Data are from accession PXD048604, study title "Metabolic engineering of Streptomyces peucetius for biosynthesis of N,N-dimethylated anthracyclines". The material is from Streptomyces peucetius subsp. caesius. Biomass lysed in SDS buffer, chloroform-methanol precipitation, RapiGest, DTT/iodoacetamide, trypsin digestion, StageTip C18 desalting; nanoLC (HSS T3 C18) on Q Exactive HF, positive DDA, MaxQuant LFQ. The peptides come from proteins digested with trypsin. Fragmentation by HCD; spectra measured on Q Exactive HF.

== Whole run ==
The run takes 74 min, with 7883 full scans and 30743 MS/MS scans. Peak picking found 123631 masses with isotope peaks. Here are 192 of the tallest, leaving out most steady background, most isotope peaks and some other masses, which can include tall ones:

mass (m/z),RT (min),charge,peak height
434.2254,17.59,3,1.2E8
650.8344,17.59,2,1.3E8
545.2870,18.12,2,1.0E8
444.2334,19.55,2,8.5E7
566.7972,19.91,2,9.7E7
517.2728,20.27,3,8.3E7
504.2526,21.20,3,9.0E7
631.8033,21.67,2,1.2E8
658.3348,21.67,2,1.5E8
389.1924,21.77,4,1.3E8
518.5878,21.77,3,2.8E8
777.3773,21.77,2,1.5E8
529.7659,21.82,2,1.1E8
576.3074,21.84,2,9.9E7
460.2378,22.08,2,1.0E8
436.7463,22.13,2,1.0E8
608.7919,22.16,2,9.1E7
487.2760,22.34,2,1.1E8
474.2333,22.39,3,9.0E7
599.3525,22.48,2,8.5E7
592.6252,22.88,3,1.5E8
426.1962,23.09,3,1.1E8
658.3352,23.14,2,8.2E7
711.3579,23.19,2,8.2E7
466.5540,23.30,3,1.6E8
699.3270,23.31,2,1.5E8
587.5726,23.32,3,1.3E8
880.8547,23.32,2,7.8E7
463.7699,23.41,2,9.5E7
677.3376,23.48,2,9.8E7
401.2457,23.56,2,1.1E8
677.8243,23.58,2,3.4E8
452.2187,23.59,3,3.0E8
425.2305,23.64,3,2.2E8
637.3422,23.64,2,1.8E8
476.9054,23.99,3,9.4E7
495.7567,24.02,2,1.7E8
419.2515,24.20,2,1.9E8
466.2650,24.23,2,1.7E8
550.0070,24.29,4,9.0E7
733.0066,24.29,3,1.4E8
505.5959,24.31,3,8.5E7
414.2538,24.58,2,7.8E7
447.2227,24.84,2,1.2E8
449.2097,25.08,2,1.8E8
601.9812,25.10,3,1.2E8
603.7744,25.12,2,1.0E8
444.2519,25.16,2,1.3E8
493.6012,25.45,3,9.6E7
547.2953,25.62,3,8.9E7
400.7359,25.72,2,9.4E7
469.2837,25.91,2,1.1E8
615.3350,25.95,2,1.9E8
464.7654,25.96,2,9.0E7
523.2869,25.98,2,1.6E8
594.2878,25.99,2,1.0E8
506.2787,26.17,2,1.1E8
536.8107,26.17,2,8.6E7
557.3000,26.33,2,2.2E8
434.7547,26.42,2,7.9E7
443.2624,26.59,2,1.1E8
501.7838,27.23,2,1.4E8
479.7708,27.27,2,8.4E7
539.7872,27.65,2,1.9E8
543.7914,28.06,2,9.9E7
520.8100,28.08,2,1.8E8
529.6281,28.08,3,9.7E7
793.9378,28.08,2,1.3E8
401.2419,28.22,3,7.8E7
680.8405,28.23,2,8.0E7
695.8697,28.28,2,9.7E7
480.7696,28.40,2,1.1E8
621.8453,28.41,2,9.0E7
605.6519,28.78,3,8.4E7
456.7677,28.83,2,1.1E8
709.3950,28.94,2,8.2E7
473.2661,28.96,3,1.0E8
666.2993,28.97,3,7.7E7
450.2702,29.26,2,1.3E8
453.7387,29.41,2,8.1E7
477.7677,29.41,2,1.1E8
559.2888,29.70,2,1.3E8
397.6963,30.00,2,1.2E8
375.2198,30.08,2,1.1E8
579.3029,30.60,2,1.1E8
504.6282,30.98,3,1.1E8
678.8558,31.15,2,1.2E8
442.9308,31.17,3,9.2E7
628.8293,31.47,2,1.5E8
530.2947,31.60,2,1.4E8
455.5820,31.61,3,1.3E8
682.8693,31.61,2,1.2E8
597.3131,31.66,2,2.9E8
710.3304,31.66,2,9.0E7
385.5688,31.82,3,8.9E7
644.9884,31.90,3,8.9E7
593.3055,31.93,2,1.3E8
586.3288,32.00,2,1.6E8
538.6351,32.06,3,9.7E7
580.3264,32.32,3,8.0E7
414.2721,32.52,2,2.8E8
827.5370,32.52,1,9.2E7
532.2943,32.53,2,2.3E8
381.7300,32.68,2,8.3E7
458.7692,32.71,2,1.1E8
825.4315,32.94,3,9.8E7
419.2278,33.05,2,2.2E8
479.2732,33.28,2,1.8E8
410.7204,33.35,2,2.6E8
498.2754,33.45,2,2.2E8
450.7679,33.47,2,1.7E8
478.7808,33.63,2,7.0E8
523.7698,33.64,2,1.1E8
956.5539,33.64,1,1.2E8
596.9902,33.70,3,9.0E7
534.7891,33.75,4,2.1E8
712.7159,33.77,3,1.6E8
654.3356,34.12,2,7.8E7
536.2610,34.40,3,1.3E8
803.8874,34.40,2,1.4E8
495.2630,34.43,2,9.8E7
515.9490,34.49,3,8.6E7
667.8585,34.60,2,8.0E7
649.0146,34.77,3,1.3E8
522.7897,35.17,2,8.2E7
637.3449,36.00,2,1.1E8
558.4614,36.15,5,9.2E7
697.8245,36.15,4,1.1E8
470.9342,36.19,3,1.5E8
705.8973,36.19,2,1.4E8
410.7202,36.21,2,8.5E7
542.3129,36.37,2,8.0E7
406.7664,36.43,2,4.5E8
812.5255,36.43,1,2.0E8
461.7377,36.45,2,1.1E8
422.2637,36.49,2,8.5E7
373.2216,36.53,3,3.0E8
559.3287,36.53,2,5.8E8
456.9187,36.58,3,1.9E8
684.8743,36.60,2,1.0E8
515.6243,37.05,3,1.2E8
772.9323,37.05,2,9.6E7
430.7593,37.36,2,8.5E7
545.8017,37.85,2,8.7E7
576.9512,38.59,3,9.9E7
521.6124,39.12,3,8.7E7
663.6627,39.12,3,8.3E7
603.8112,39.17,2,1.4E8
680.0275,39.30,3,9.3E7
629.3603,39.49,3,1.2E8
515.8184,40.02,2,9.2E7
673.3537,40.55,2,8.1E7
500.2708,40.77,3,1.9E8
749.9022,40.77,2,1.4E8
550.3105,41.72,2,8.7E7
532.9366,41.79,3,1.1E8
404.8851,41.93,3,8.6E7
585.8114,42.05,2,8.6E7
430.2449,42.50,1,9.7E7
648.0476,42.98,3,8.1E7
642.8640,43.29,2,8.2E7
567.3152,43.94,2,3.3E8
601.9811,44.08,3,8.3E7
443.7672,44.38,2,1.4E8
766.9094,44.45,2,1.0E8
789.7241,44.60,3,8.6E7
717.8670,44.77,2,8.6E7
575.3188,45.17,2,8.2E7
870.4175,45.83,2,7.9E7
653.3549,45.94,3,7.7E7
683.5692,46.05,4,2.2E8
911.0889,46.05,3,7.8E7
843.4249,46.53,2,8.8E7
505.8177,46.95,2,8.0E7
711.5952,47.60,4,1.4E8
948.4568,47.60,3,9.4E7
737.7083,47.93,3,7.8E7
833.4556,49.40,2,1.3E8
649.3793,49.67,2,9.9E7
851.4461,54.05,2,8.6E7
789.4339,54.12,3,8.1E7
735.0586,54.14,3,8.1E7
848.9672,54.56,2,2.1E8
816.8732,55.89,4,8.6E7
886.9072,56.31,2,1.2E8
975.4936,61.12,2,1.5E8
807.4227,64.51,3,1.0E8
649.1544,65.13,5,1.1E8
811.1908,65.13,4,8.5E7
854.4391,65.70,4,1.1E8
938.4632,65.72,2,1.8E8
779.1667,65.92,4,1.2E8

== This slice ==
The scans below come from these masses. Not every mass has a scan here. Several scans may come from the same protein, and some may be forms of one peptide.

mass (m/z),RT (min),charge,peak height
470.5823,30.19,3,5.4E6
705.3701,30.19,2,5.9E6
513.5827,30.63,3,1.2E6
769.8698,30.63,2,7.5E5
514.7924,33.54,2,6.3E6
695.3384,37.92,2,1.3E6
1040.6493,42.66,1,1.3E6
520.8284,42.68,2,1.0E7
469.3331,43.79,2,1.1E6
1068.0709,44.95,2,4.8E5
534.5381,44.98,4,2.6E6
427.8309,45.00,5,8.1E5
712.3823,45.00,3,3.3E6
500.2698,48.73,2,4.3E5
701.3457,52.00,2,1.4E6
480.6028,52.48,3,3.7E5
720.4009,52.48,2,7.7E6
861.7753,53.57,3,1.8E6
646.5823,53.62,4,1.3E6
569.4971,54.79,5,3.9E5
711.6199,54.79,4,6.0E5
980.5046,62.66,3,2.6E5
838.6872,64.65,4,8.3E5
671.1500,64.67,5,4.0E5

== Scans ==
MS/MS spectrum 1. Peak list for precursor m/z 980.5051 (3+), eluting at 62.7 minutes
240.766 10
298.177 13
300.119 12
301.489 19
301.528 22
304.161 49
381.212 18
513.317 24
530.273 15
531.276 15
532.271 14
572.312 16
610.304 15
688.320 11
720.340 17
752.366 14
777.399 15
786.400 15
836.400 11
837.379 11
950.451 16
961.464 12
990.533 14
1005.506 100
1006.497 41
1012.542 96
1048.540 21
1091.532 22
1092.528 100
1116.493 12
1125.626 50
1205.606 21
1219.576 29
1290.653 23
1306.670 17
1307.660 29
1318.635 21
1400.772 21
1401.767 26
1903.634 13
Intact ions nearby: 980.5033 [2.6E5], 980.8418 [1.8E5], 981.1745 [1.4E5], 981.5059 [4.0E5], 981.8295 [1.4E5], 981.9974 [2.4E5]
First choice: IADRMQAYAAAGVTTLTLSPAGFTLDER (90%)
Annotated peaks:
1092.53  y10+
1005.51  y9+
304.16  y2+
1219.58  b12+
1290.65  a13+
1091.53  b10+
1205.61  y11+
1318.64  b13+
1306.67  y12+
610.30  b12++
786.40  b7+
752.37  b15-NH3++
532.27  y4+
298.18  internal LSP

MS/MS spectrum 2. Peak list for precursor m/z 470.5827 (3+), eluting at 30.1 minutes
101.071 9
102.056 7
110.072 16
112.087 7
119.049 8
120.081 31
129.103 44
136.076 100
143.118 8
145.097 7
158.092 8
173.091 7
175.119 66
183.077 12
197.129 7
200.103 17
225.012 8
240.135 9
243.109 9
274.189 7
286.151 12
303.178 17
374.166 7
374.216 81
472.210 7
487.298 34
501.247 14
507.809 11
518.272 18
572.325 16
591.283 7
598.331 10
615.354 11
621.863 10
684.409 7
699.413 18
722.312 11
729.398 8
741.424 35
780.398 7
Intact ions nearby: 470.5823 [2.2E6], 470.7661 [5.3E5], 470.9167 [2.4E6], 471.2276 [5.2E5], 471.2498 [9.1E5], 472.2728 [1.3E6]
First choice: KQNFYNQLAQR (99%)
Annotated peaks:
136.08  imm Y
374.22  y3+
175.12  y1+
487.30  y4+
120.08  imm F
518.27  b4+
200.10  internal AQ
303.18  y2+
501.25  b4-NH3+
286.15  y2-NH3+
615.35  y5+
598.33  y5-NH3+
243.11  internal QN
101.07  imm Q
240.14  b2-NH3+
158.09  y1-NH3+
729.40  y6+
112.09  imm R-NH3

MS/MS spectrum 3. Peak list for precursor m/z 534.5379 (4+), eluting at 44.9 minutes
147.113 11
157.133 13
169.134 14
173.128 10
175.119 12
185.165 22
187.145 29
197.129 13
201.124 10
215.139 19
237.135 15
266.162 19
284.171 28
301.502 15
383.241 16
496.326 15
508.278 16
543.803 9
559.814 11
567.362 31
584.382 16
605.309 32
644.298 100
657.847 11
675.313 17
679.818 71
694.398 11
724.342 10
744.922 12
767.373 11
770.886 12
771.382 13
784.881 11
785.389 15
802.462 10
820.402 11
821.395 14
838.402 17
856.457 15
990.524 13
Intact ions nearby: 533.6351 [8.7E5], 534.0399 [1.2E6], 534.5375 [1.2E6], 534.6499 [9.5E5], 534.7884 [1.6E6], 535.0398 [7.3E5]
First choice: VADRWC(cam)DRLDAPLAIVHK (90%)
Annotated peaks:
644.30  b10++
679.82  b11++
567.36  y5+
284.17  y2+
266.16  y2-H2O+
383.24  y3+
496.33  y4+
785.39  b13++ M+1
784.88  b13++
147.11  y1+
820.40  b14++

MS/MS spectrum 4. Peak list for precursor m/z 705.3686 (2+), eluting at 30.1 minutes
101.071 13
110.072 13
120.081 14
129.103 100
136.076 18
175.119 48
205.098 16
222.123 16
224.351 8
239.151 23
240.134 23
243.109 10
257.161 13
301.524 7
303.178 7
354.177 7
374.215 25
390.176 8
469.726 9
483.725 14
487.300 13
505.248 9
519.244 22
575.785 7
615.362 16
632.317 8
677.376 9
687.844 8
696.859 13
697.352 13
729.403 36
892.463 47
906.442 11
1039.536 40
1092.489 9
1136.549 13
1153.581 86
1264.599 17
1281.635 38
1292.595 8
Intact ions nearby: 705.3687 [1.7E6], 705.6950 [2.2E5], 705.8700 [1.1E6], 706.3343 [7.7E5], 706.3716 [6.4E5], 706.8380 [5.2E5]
The same neutral mass as scan 2, in a different charge state and at about the same time. Recurring here: that scan's y1+, y2+, y3+, y4+, y5+ and y6+.
First choice: KQNFYNQLAQR (99%)
Annotated peaks:
1153.58  y9+
175.12  y1+
892.46  y7+
1039.54  y8+
1281.64  y10+
729.40  y6+
374.22  y3+
239.15  b2-H2O+
240.13  b2-NH3+
136.08  imm Y
1264.60  y10-NH3+
615.36  y5+
120.08  imm F
101.07  imm Q
257.16  b2+
696.86  parent-NH3++
487.30  y4+
1136.55  y9-NH3+
243.11  internal QN
390.18  internal QNF
354.18  b3-NH3+
303.18  y2+

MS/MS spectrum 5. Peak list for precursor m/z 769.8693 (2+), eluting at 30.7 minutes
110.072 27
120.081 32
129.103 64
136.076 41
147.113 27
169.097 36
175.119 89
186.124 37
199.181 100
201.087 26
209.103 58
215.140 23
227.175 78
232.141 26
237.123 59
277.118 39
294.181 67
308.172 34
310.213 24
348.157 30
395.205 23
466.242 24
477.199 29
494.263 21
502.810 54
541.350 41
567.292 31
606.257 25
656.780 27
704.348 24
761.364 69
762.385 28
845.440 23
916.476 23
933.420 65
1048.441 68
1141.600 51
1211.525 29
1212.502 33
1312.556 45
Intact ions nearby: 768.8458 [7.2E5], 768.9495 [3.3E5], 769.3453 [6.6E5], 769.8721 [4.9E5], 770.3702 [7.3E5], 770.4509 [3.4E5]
First choice: LLTYDGDGHTAYGR (99%)
Annotated peaks:
199.18  a2+
175.12  y1+
227.18  b2+
761.36  y7+
1048.44  y10+
933.42  y9+
1312.56  y12+
136.08  imm Y
567.29  y5+
656.78  y12++
110.07  imm H
232.14  y2+
606.26  y11++
310.21  b3-H2O+
466.24  y4+
704.35  y6+
215.14  internal LT
395.21  y3+

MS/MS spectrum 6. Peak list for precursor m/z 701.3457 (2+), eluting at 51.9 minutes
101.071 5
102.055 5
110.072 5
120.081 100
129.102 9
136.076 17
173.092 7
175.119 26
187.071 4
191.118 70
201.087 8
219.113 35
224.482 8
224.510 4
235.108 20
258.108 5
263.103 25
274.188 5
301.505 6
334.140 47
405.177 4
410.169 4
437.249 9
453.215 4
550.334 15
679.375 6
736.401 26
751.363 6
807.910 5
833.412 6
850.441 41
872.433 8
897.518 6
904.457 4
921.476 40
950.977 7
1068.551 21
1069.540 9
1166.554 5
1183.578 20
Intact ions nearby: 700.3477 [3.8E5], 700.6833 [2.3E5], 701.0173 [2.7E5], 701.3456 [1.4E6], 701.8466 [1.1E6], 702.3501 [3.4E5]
First choice: AFDFANGEIYVR (99%)
Annotated peaks:
120.08  imm F
191.12  a2+
334.14  b3+
850.44  y7+
921.48  y8+
219.11  b2+
175.12  y1+
736.40  y6+
263.10  internal FD
1068.55  y9+
235.11  internal FD-CO
1183.58  y10+
136.08  imm Y
550.33  y4+
437.25  y3+
833.41  y7-NH3+
679.38  y5+
1166.55  y10-NH3+
102.06  imm E
274.19  y2+
904.46  y8-NH3+
187.07  internal GE
410.17  internal FDF

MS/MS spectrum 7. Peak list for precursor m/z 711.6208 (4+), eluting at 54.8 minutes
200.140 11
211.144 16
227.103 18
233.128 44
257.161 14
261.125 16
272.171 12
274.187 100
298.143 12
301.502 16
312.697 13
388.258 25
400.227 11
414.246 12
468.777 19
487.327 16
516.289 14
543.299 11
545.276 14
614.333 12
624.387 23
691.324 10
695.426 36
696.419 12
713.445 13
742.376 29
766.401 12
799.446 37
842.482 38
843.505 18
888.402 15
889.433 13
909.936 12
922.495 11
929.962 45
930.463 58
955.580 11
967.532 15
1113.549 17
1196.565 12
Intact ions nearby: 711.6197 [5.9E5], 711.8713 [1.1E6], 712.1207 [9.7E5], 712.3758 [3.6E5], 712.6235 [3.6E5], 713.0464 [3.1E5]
First choice: IPYGGGIGAVEHHSESPEALFAHVAGLK (90%)
Annotated peaks:
695.43  y7+
388.26  y4+
624.39  y6+
211.14  b2+
487.33  y5+
545.28  b6+
312.70  y6++
298.14  internal PEA
955.58  y9+

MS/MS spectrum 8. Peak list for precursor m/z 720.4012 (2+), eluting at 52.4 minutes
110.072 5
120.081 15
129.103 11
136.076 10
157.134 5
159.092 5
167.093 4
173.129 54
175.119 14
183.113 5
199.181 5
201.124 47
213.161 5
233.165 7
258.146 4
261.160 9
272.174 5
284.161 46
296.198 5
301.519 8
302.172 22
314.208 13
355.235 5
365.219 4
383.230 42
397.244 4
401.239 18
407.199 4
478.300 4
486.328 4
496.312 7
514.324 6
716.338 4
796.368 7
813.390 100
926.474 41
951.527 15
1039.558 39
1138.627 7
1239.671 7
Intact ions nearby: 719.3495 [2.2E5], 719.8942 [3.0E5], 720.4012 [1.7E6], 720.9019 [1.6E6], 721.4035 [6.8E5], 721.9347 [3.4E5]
First choice: SITVIIPSYGYAR (99%)
Annotated peaks:
813.39  y7+
173.13  a2+
201.12  b2+
284.16  b3-H2O+
383.23  b4-H2O+
926.47  y8+
1039.56  y9+
302.17  b3+
401.24  b4+
175.12  y1+
314.21  internal ITV
136.08  imm Y
496.31  b5-H2O+
1138.63  y10+
796.37  y7-NH3+
1239.67  y11+
514.32  b5+
213.16  internal VI
183.11  b2-H2O+
296.20  internal ITV-H2O
407.20  y7++
716.34  y6+
486.33  a5+

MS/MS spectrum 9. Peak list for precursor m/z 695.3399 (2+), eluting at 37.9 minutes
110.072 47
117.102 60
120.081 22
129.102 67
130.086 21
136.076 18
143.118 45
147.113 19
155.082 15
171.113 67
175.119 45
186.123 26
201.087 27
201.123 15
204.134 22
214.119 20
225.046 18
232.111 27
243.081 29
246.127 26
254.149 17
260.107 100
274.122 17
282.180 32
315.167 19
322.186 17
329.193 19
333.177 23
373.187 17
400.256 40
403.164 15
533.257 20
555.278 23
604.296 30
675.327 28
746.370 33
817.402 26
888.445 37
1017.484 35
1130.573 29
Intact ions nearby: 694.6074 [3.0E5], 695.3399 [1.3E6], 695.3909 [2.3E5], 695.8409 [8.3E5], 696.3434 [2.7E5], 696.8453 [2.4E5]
First choice: VC(cam)LEAAAAAAEEGK (99%)
Annotated peaks:
260.11  b2+
129.10  y1-H2O+
888.45  y10+
1017.48  y11+
746.37  y8+
604.30  y6+
1130.57  y12+
675.33  y7+
232.11  a2+
201.09  internal EA
246.13  internal C(cam)L-CO
817.40  y9+
186.12  y2-H2O+
333.18  y3+
204.13  y2+
130.09  y1-NH3+
214.12  internal AAA
533.26  y5+
147.11  y1+
315.17  y3-H2O+
274.12  internal C(cam)L
373.19  b3+
403.16  internal C(cam)LE

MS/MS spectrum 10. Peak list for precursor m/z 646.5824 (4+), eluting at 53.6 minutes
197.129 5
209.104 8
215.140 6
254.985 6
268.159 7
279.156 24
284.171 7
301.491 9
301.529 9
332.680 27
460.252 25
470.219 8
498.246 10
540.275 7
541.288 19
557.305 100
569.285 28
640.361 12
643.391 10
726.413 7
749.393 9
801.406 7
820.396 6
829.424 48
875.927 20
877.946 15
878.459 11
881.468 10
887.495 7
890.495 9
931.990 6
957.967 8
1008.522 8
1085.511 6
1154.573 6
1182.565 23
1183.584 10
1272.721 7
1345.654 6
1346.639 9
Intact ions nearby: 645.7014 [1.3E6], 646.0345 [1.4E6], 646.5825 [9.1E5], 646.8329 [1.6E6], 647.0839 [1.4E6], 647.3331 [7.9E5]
First choice: VGGFHAPYPPARLEEEYLPGLDR (90%)
Annotated peaks:
557.31  y5+
829.42  y14++
569.29  b6+
460.25  y4+
279.16  y5++
875.93  b16++
541.29  a6+
877.95  y15++
498.25  b5+
209.10  internal HA
540.28  y5-NH3+

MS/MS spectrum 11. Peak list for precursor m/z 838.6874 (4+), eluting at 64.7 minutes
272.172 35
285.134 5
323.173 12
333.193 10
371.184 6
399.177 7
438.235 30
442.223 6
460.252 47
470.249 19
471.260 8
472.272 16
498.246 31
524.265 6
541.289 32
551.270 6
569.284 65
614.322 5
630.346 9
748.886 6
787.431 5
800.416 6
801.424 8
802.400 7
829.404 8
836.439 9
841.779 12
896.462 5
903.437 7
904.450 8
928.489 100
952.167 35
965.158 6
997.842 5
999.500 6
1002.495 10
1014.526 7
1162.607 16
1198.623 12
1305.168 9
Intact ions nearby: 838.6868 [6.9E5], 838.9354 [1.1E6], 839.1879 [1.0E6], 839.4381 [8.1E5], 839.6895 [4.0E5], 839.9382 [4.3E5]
First choice: VGGFHAPYPPARLEEEYLPGLDRVLDAVDR (90%)
Annotated peaks:
928.49  y24+++
569.28  b6+
460.25  y4+
952.17  y25+++
541.29  a6+
498.25  b5+
470.25  a5+
472.27  y8++
841.78  y22+++
801.42  y14++
829.40  b8+
399.18  internal GGFH
802.40  b15-H2O++
551.27  b6-H2O+
285.13  internal FH
787.43  y7+
997.84  y26+++

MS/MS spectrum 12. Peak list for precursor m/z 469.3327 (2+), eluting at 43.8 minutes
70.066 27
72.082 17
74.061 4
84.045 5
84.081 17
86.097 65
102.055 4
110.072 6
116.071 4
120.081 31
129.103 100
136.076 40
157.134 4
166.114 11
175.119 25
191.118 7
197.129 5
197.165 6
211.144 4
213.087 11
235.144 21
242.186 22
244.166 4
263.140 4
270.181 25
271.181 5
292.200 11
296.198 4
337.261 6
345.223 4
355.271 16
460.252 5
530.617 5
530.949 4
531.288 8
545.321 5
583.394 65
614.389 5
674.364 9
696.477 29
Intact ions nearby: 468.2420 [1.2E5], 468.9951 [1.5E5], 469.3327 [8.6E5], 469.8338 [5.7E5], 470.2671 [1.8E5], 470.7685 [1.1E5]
First choice: IKLPVVIR (90%)
Annotated peaks:
583.39  y5+
86.10  imm L/I
696.48  y6+
70.07  imm P
175.12  y1+
242.19  b2+
84.08  imm K-NH3
72.08  imm V
355.27  b3+
292.20  y5++
337.26  b3-H2O+
197.13  internal PV
296.20  internal PVV
211.14  internal LP

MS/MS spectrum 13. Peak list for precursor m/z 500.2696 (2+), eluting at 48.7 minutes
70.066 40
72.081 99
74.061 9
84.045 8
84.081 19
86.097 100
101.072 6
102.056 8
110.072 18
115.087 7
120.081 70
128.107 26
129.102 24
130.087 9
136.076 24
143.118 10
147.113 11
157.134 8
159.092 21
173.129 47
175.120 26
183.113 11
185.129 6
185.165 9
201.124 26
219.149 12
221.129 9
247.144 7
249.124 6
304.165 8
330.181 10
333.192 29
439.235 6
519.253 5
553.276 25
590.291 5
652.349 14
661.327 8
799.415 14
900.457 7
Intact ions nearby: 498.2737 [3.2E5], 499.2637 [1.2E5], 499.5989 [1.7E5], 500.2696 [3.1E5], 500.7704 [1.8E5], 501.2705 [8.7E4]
First choice: VTFVGYWK (99%)
Annotated peaks:
72.08  imm V
120.08  imm F
173.13  a2+
333.19  y2+
201.12  b2+
553.28  y4+
129.10  y1-H2O+
136.08  imm Y
159.09  imm W
84.08  imm K-NH3
652.35  y5+
799.42  y6+
219.15  internal FV-CO
147.11  y1+
183.11  b2-H2O+
330.18  b3-H2O+
221.13  internal TF-CO
74.06  imm T
130.09  y1-NH3+
304.17  internal FVG
900.46  y7+
247.14  internal FV
249.12  internal TF

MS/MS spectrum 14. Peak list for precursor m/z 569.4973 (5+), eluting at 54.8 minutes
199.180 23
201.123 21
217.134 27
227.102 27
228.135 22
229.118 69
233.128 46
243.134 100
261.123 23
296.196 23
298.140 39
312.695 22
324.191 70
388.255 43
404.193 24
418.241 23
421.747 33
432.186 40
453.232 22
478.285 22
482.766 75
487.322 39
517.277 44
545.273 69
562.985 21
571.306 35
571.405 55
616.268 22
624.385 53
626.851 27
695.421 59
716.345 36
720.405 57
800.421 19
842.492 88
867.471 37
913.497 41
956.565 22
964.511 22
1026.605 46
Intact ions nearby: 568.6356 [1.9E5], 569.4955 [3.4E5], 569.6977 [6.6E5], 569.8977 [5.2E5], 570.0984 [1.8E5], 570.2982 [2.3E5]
The same neutral mass as scan 7, in a different charge state and at about the same time. Shared peaks include scan 7's b6+, y4+, y5+, y6+, y6++ and y7+.
First choice: IPYGGGIGAVEHHSESPEALFAHVAGLK (90%)
Annotated peaks:
842.49  y8+
545.27  b6+
695.42  y7+
624.39  y6+
1026.61  y10+
517.28  a6+
388.26  y4+
432.19  internal PYGGG
487.32  y5+
298.14  internal PEA
867.47  b10-H2O+
421.75  y8++
626.85  y12++
418.24  y12+++
312.70  y6++
228.14  internal GGI
478.29  y9++

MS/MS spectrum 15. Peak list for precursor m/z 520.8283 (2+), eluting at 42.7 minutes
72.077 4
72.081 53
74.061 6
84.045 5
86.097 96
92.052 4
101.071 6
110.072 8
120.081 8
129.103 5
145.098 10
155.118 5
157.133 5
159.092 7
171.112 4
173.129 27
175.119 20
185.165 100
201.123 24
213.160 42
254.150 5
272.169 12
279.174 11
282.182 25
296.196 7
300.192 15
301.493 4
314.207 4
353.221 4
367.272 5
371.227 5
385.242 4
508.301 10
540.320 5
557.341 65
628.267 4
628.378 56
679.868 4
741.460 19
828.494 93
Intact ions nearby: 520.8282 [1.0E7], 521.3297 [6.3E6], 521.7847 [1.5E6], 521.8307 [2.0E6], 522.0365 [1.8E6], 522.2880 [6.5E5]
First choice: VLSIAPTIAR (99%)
Annotated peaks:
185.17  a2+
86.10  imm L/I
828.49  y8+
557.34  y5+
628.38  y6+
72.08  imm V
213.16  b2+
173.13  internal LS-CO
282.18  b3-H2O+
201.12  internal LS
175.12  y1+
741.46  y7+
300.19  b3+
279.17  y5++
296.20  internal LSI-H2O
74.06  imm T
540.32  y5-NH3+
385.24  internal LSIA
314.21  internal LSI

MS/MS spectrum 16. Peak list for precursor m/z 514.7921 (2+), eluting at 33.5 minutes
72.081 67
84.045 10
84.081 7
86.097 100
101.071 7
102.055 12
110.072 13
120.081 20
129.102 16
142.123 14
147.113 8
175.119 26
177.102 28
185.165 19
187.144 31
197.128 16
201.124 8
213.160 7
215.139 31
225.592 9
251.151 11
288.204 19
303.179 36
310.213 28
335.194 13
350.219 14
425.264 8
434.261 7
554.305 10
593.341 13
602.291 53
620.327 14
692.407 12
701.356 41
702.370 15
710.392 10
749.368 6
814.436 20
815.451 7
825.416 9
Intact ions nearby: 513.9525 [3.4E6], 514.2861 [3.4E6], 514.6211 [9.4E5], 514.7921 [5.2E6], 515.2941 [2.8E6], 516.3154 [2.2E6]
First choice: LTIVSPDAGR (99%)
Annotated peaks:
86.10  imm L/I
72.08  imm V
602.29  y6+
701.36  y7+
303.18  y3+
215.14  b2+
187.14  a2+
310.21  b3-H2O+
175.12  y1+
814.44  y8+
185.17  internal IV-CO
197.13  b2-H2O+
213.16  internal IV
Likely interfering peptide: IHVVSGVVEGEVSTK/3 at m/z 513.95, with y1+ 147.11, b2+ 251.15, y3+ 335.19, b3+ 350.22, y4+ 434.26, b6+ 593.34, y6+ 620.33, b7+ 692.41, y7+ 749.37

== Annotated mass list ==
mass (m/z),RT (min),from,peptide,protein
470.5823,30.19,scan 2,KQNFYNQLAQR,LLM class F420-dependent oxidoreductase (A0ABY6I5U7)
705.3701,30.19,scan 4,KQNFYNQLAQR,LLM class F420-dependent oxidoreductase (A0ABY6I5U7)
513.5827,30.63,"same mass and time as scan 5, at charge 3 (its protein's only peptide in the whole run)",LLTYDGDGHTAYGR,Alpha/beta hydrolase (A0ABY6I986) (rests on one peptide)
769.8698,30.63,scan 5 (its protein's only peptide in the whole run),LLTYDGDGHTAYGR,Alpha/beta hydrolase (A0ABY6I986) (rests on one peptide)
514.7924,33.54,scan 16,LTIVSPDAGR,prs
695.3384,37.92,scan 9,VC(cam)LEAAAAAAEEGK,3-methyl-2-oxobutanoate dehydrogenase (2-methylpropanoyl-transferring) (A0ABY6I8M9)
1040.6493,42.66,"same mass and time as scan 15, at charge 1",VLSIAPTIAR,prs
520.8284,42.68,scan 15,VLSIAPTIAR,prs
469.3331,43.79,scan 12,IKLPVVIR,3-methyl-2-oxobutanoate dehydrogenase (2-methylpropanoyl-transferring) (A0ABY6I8M9)
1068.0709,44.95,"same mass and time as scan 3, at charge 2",VADRWC(cam)DRLDAPLAIVHK,prs
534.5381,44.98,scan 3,VADRWC(cam)DRLDAPLAIVHK,prs
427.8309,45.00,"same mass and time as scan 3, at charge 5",VADRWC(cam)DRLDAPLAIVHK,prs
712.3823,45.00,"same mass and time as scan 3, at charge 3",VADRWC(cam)DRLDAPLAIVHK,prs
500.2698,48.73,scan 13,VTFVGYWK,-
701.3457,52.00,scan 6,AFDFANGEIYVR,prs
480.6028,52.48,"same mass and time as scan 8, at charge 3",SITVIIPSYGYAR,prs
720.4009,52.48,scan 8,SITVIIPSYGYAR,prs
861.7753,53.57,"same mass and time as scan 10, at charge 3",VGGFHAPYPPARLEEEYLPGLDR,3-methyl-2-oxobutanoate dehydrogenase (2-methylpropanoyl-transferring) (A0ABY6I8M9)
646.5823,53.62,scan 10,VGGFHAPYPPARLEEEYLPGLDR,3-methyl-2-oxobutanoate dehydrogenase (2-methylpropanoyl-transferring) (A0ABY6I8M9)
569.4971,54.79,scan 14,IPYGGGIGAVEHHSESPEALFAHVAGLK,3-methyl-2-oxobutanoate dehydrogenase (2-methylpropanoyl-transferring) (A0ABY6I8M9)
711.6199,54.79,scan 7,IPYGGGIGAVEHHSESPEALFAHVAGLK,3-methyl-2-oxobutanoate dehydrogenase (2-methylpropanoyl-transferring) (A0ABY6I8M9)
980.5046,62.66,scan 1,IADRMQAYAAAGVTTLTLSPAGFTLDER,LLM class F420-dependent oxidoreductase (A0ABY6I5U7)
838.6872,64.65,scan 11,VGGFHAPYPPARLEEEYLPGLDRVLDAVDR,3-methyl-2-oxobutanoate dehydrogenase (2-methylpropanoyl-transferring) (A0ABY6I8M9)
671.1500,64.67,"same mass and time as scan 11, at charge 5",VGGFHAPYPPARLEEEYLPGLDRVLDAVDR,3-methyl-2-oxobutanoate dehydrogenase (2-methylpropanoyl-transferring) (A0ABY6I8M9)

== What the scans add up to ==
- Scans 1, 2 and 4: 2 peptides of LLM class F420-dependent oxidoreductase (OGH68_07025, A0ABY6I5U7). These scans cover residues 252-262 and 305-332 of its 349 residues.
- Scans 3, 6, 8, 15 and 16: 5 peptides of Ribose-phosphate pyrophosphokinase (prs, A0ABY6I6D7). These scans cover residues 40-51, 92-104, 172-181, 184-201 and 297-306 of its 325 residues.
- Scans 7, 9, 10, 11, 12 and 14: 5 peptides of 3-methyl-2-oxobutanoate dehydrogenase (2-methylpropanoyl-transferring) (OGH68_18970, A0ABY6I8M9). These scans cover residues 111-146, 217-230 and 293-322 of its 326 residues.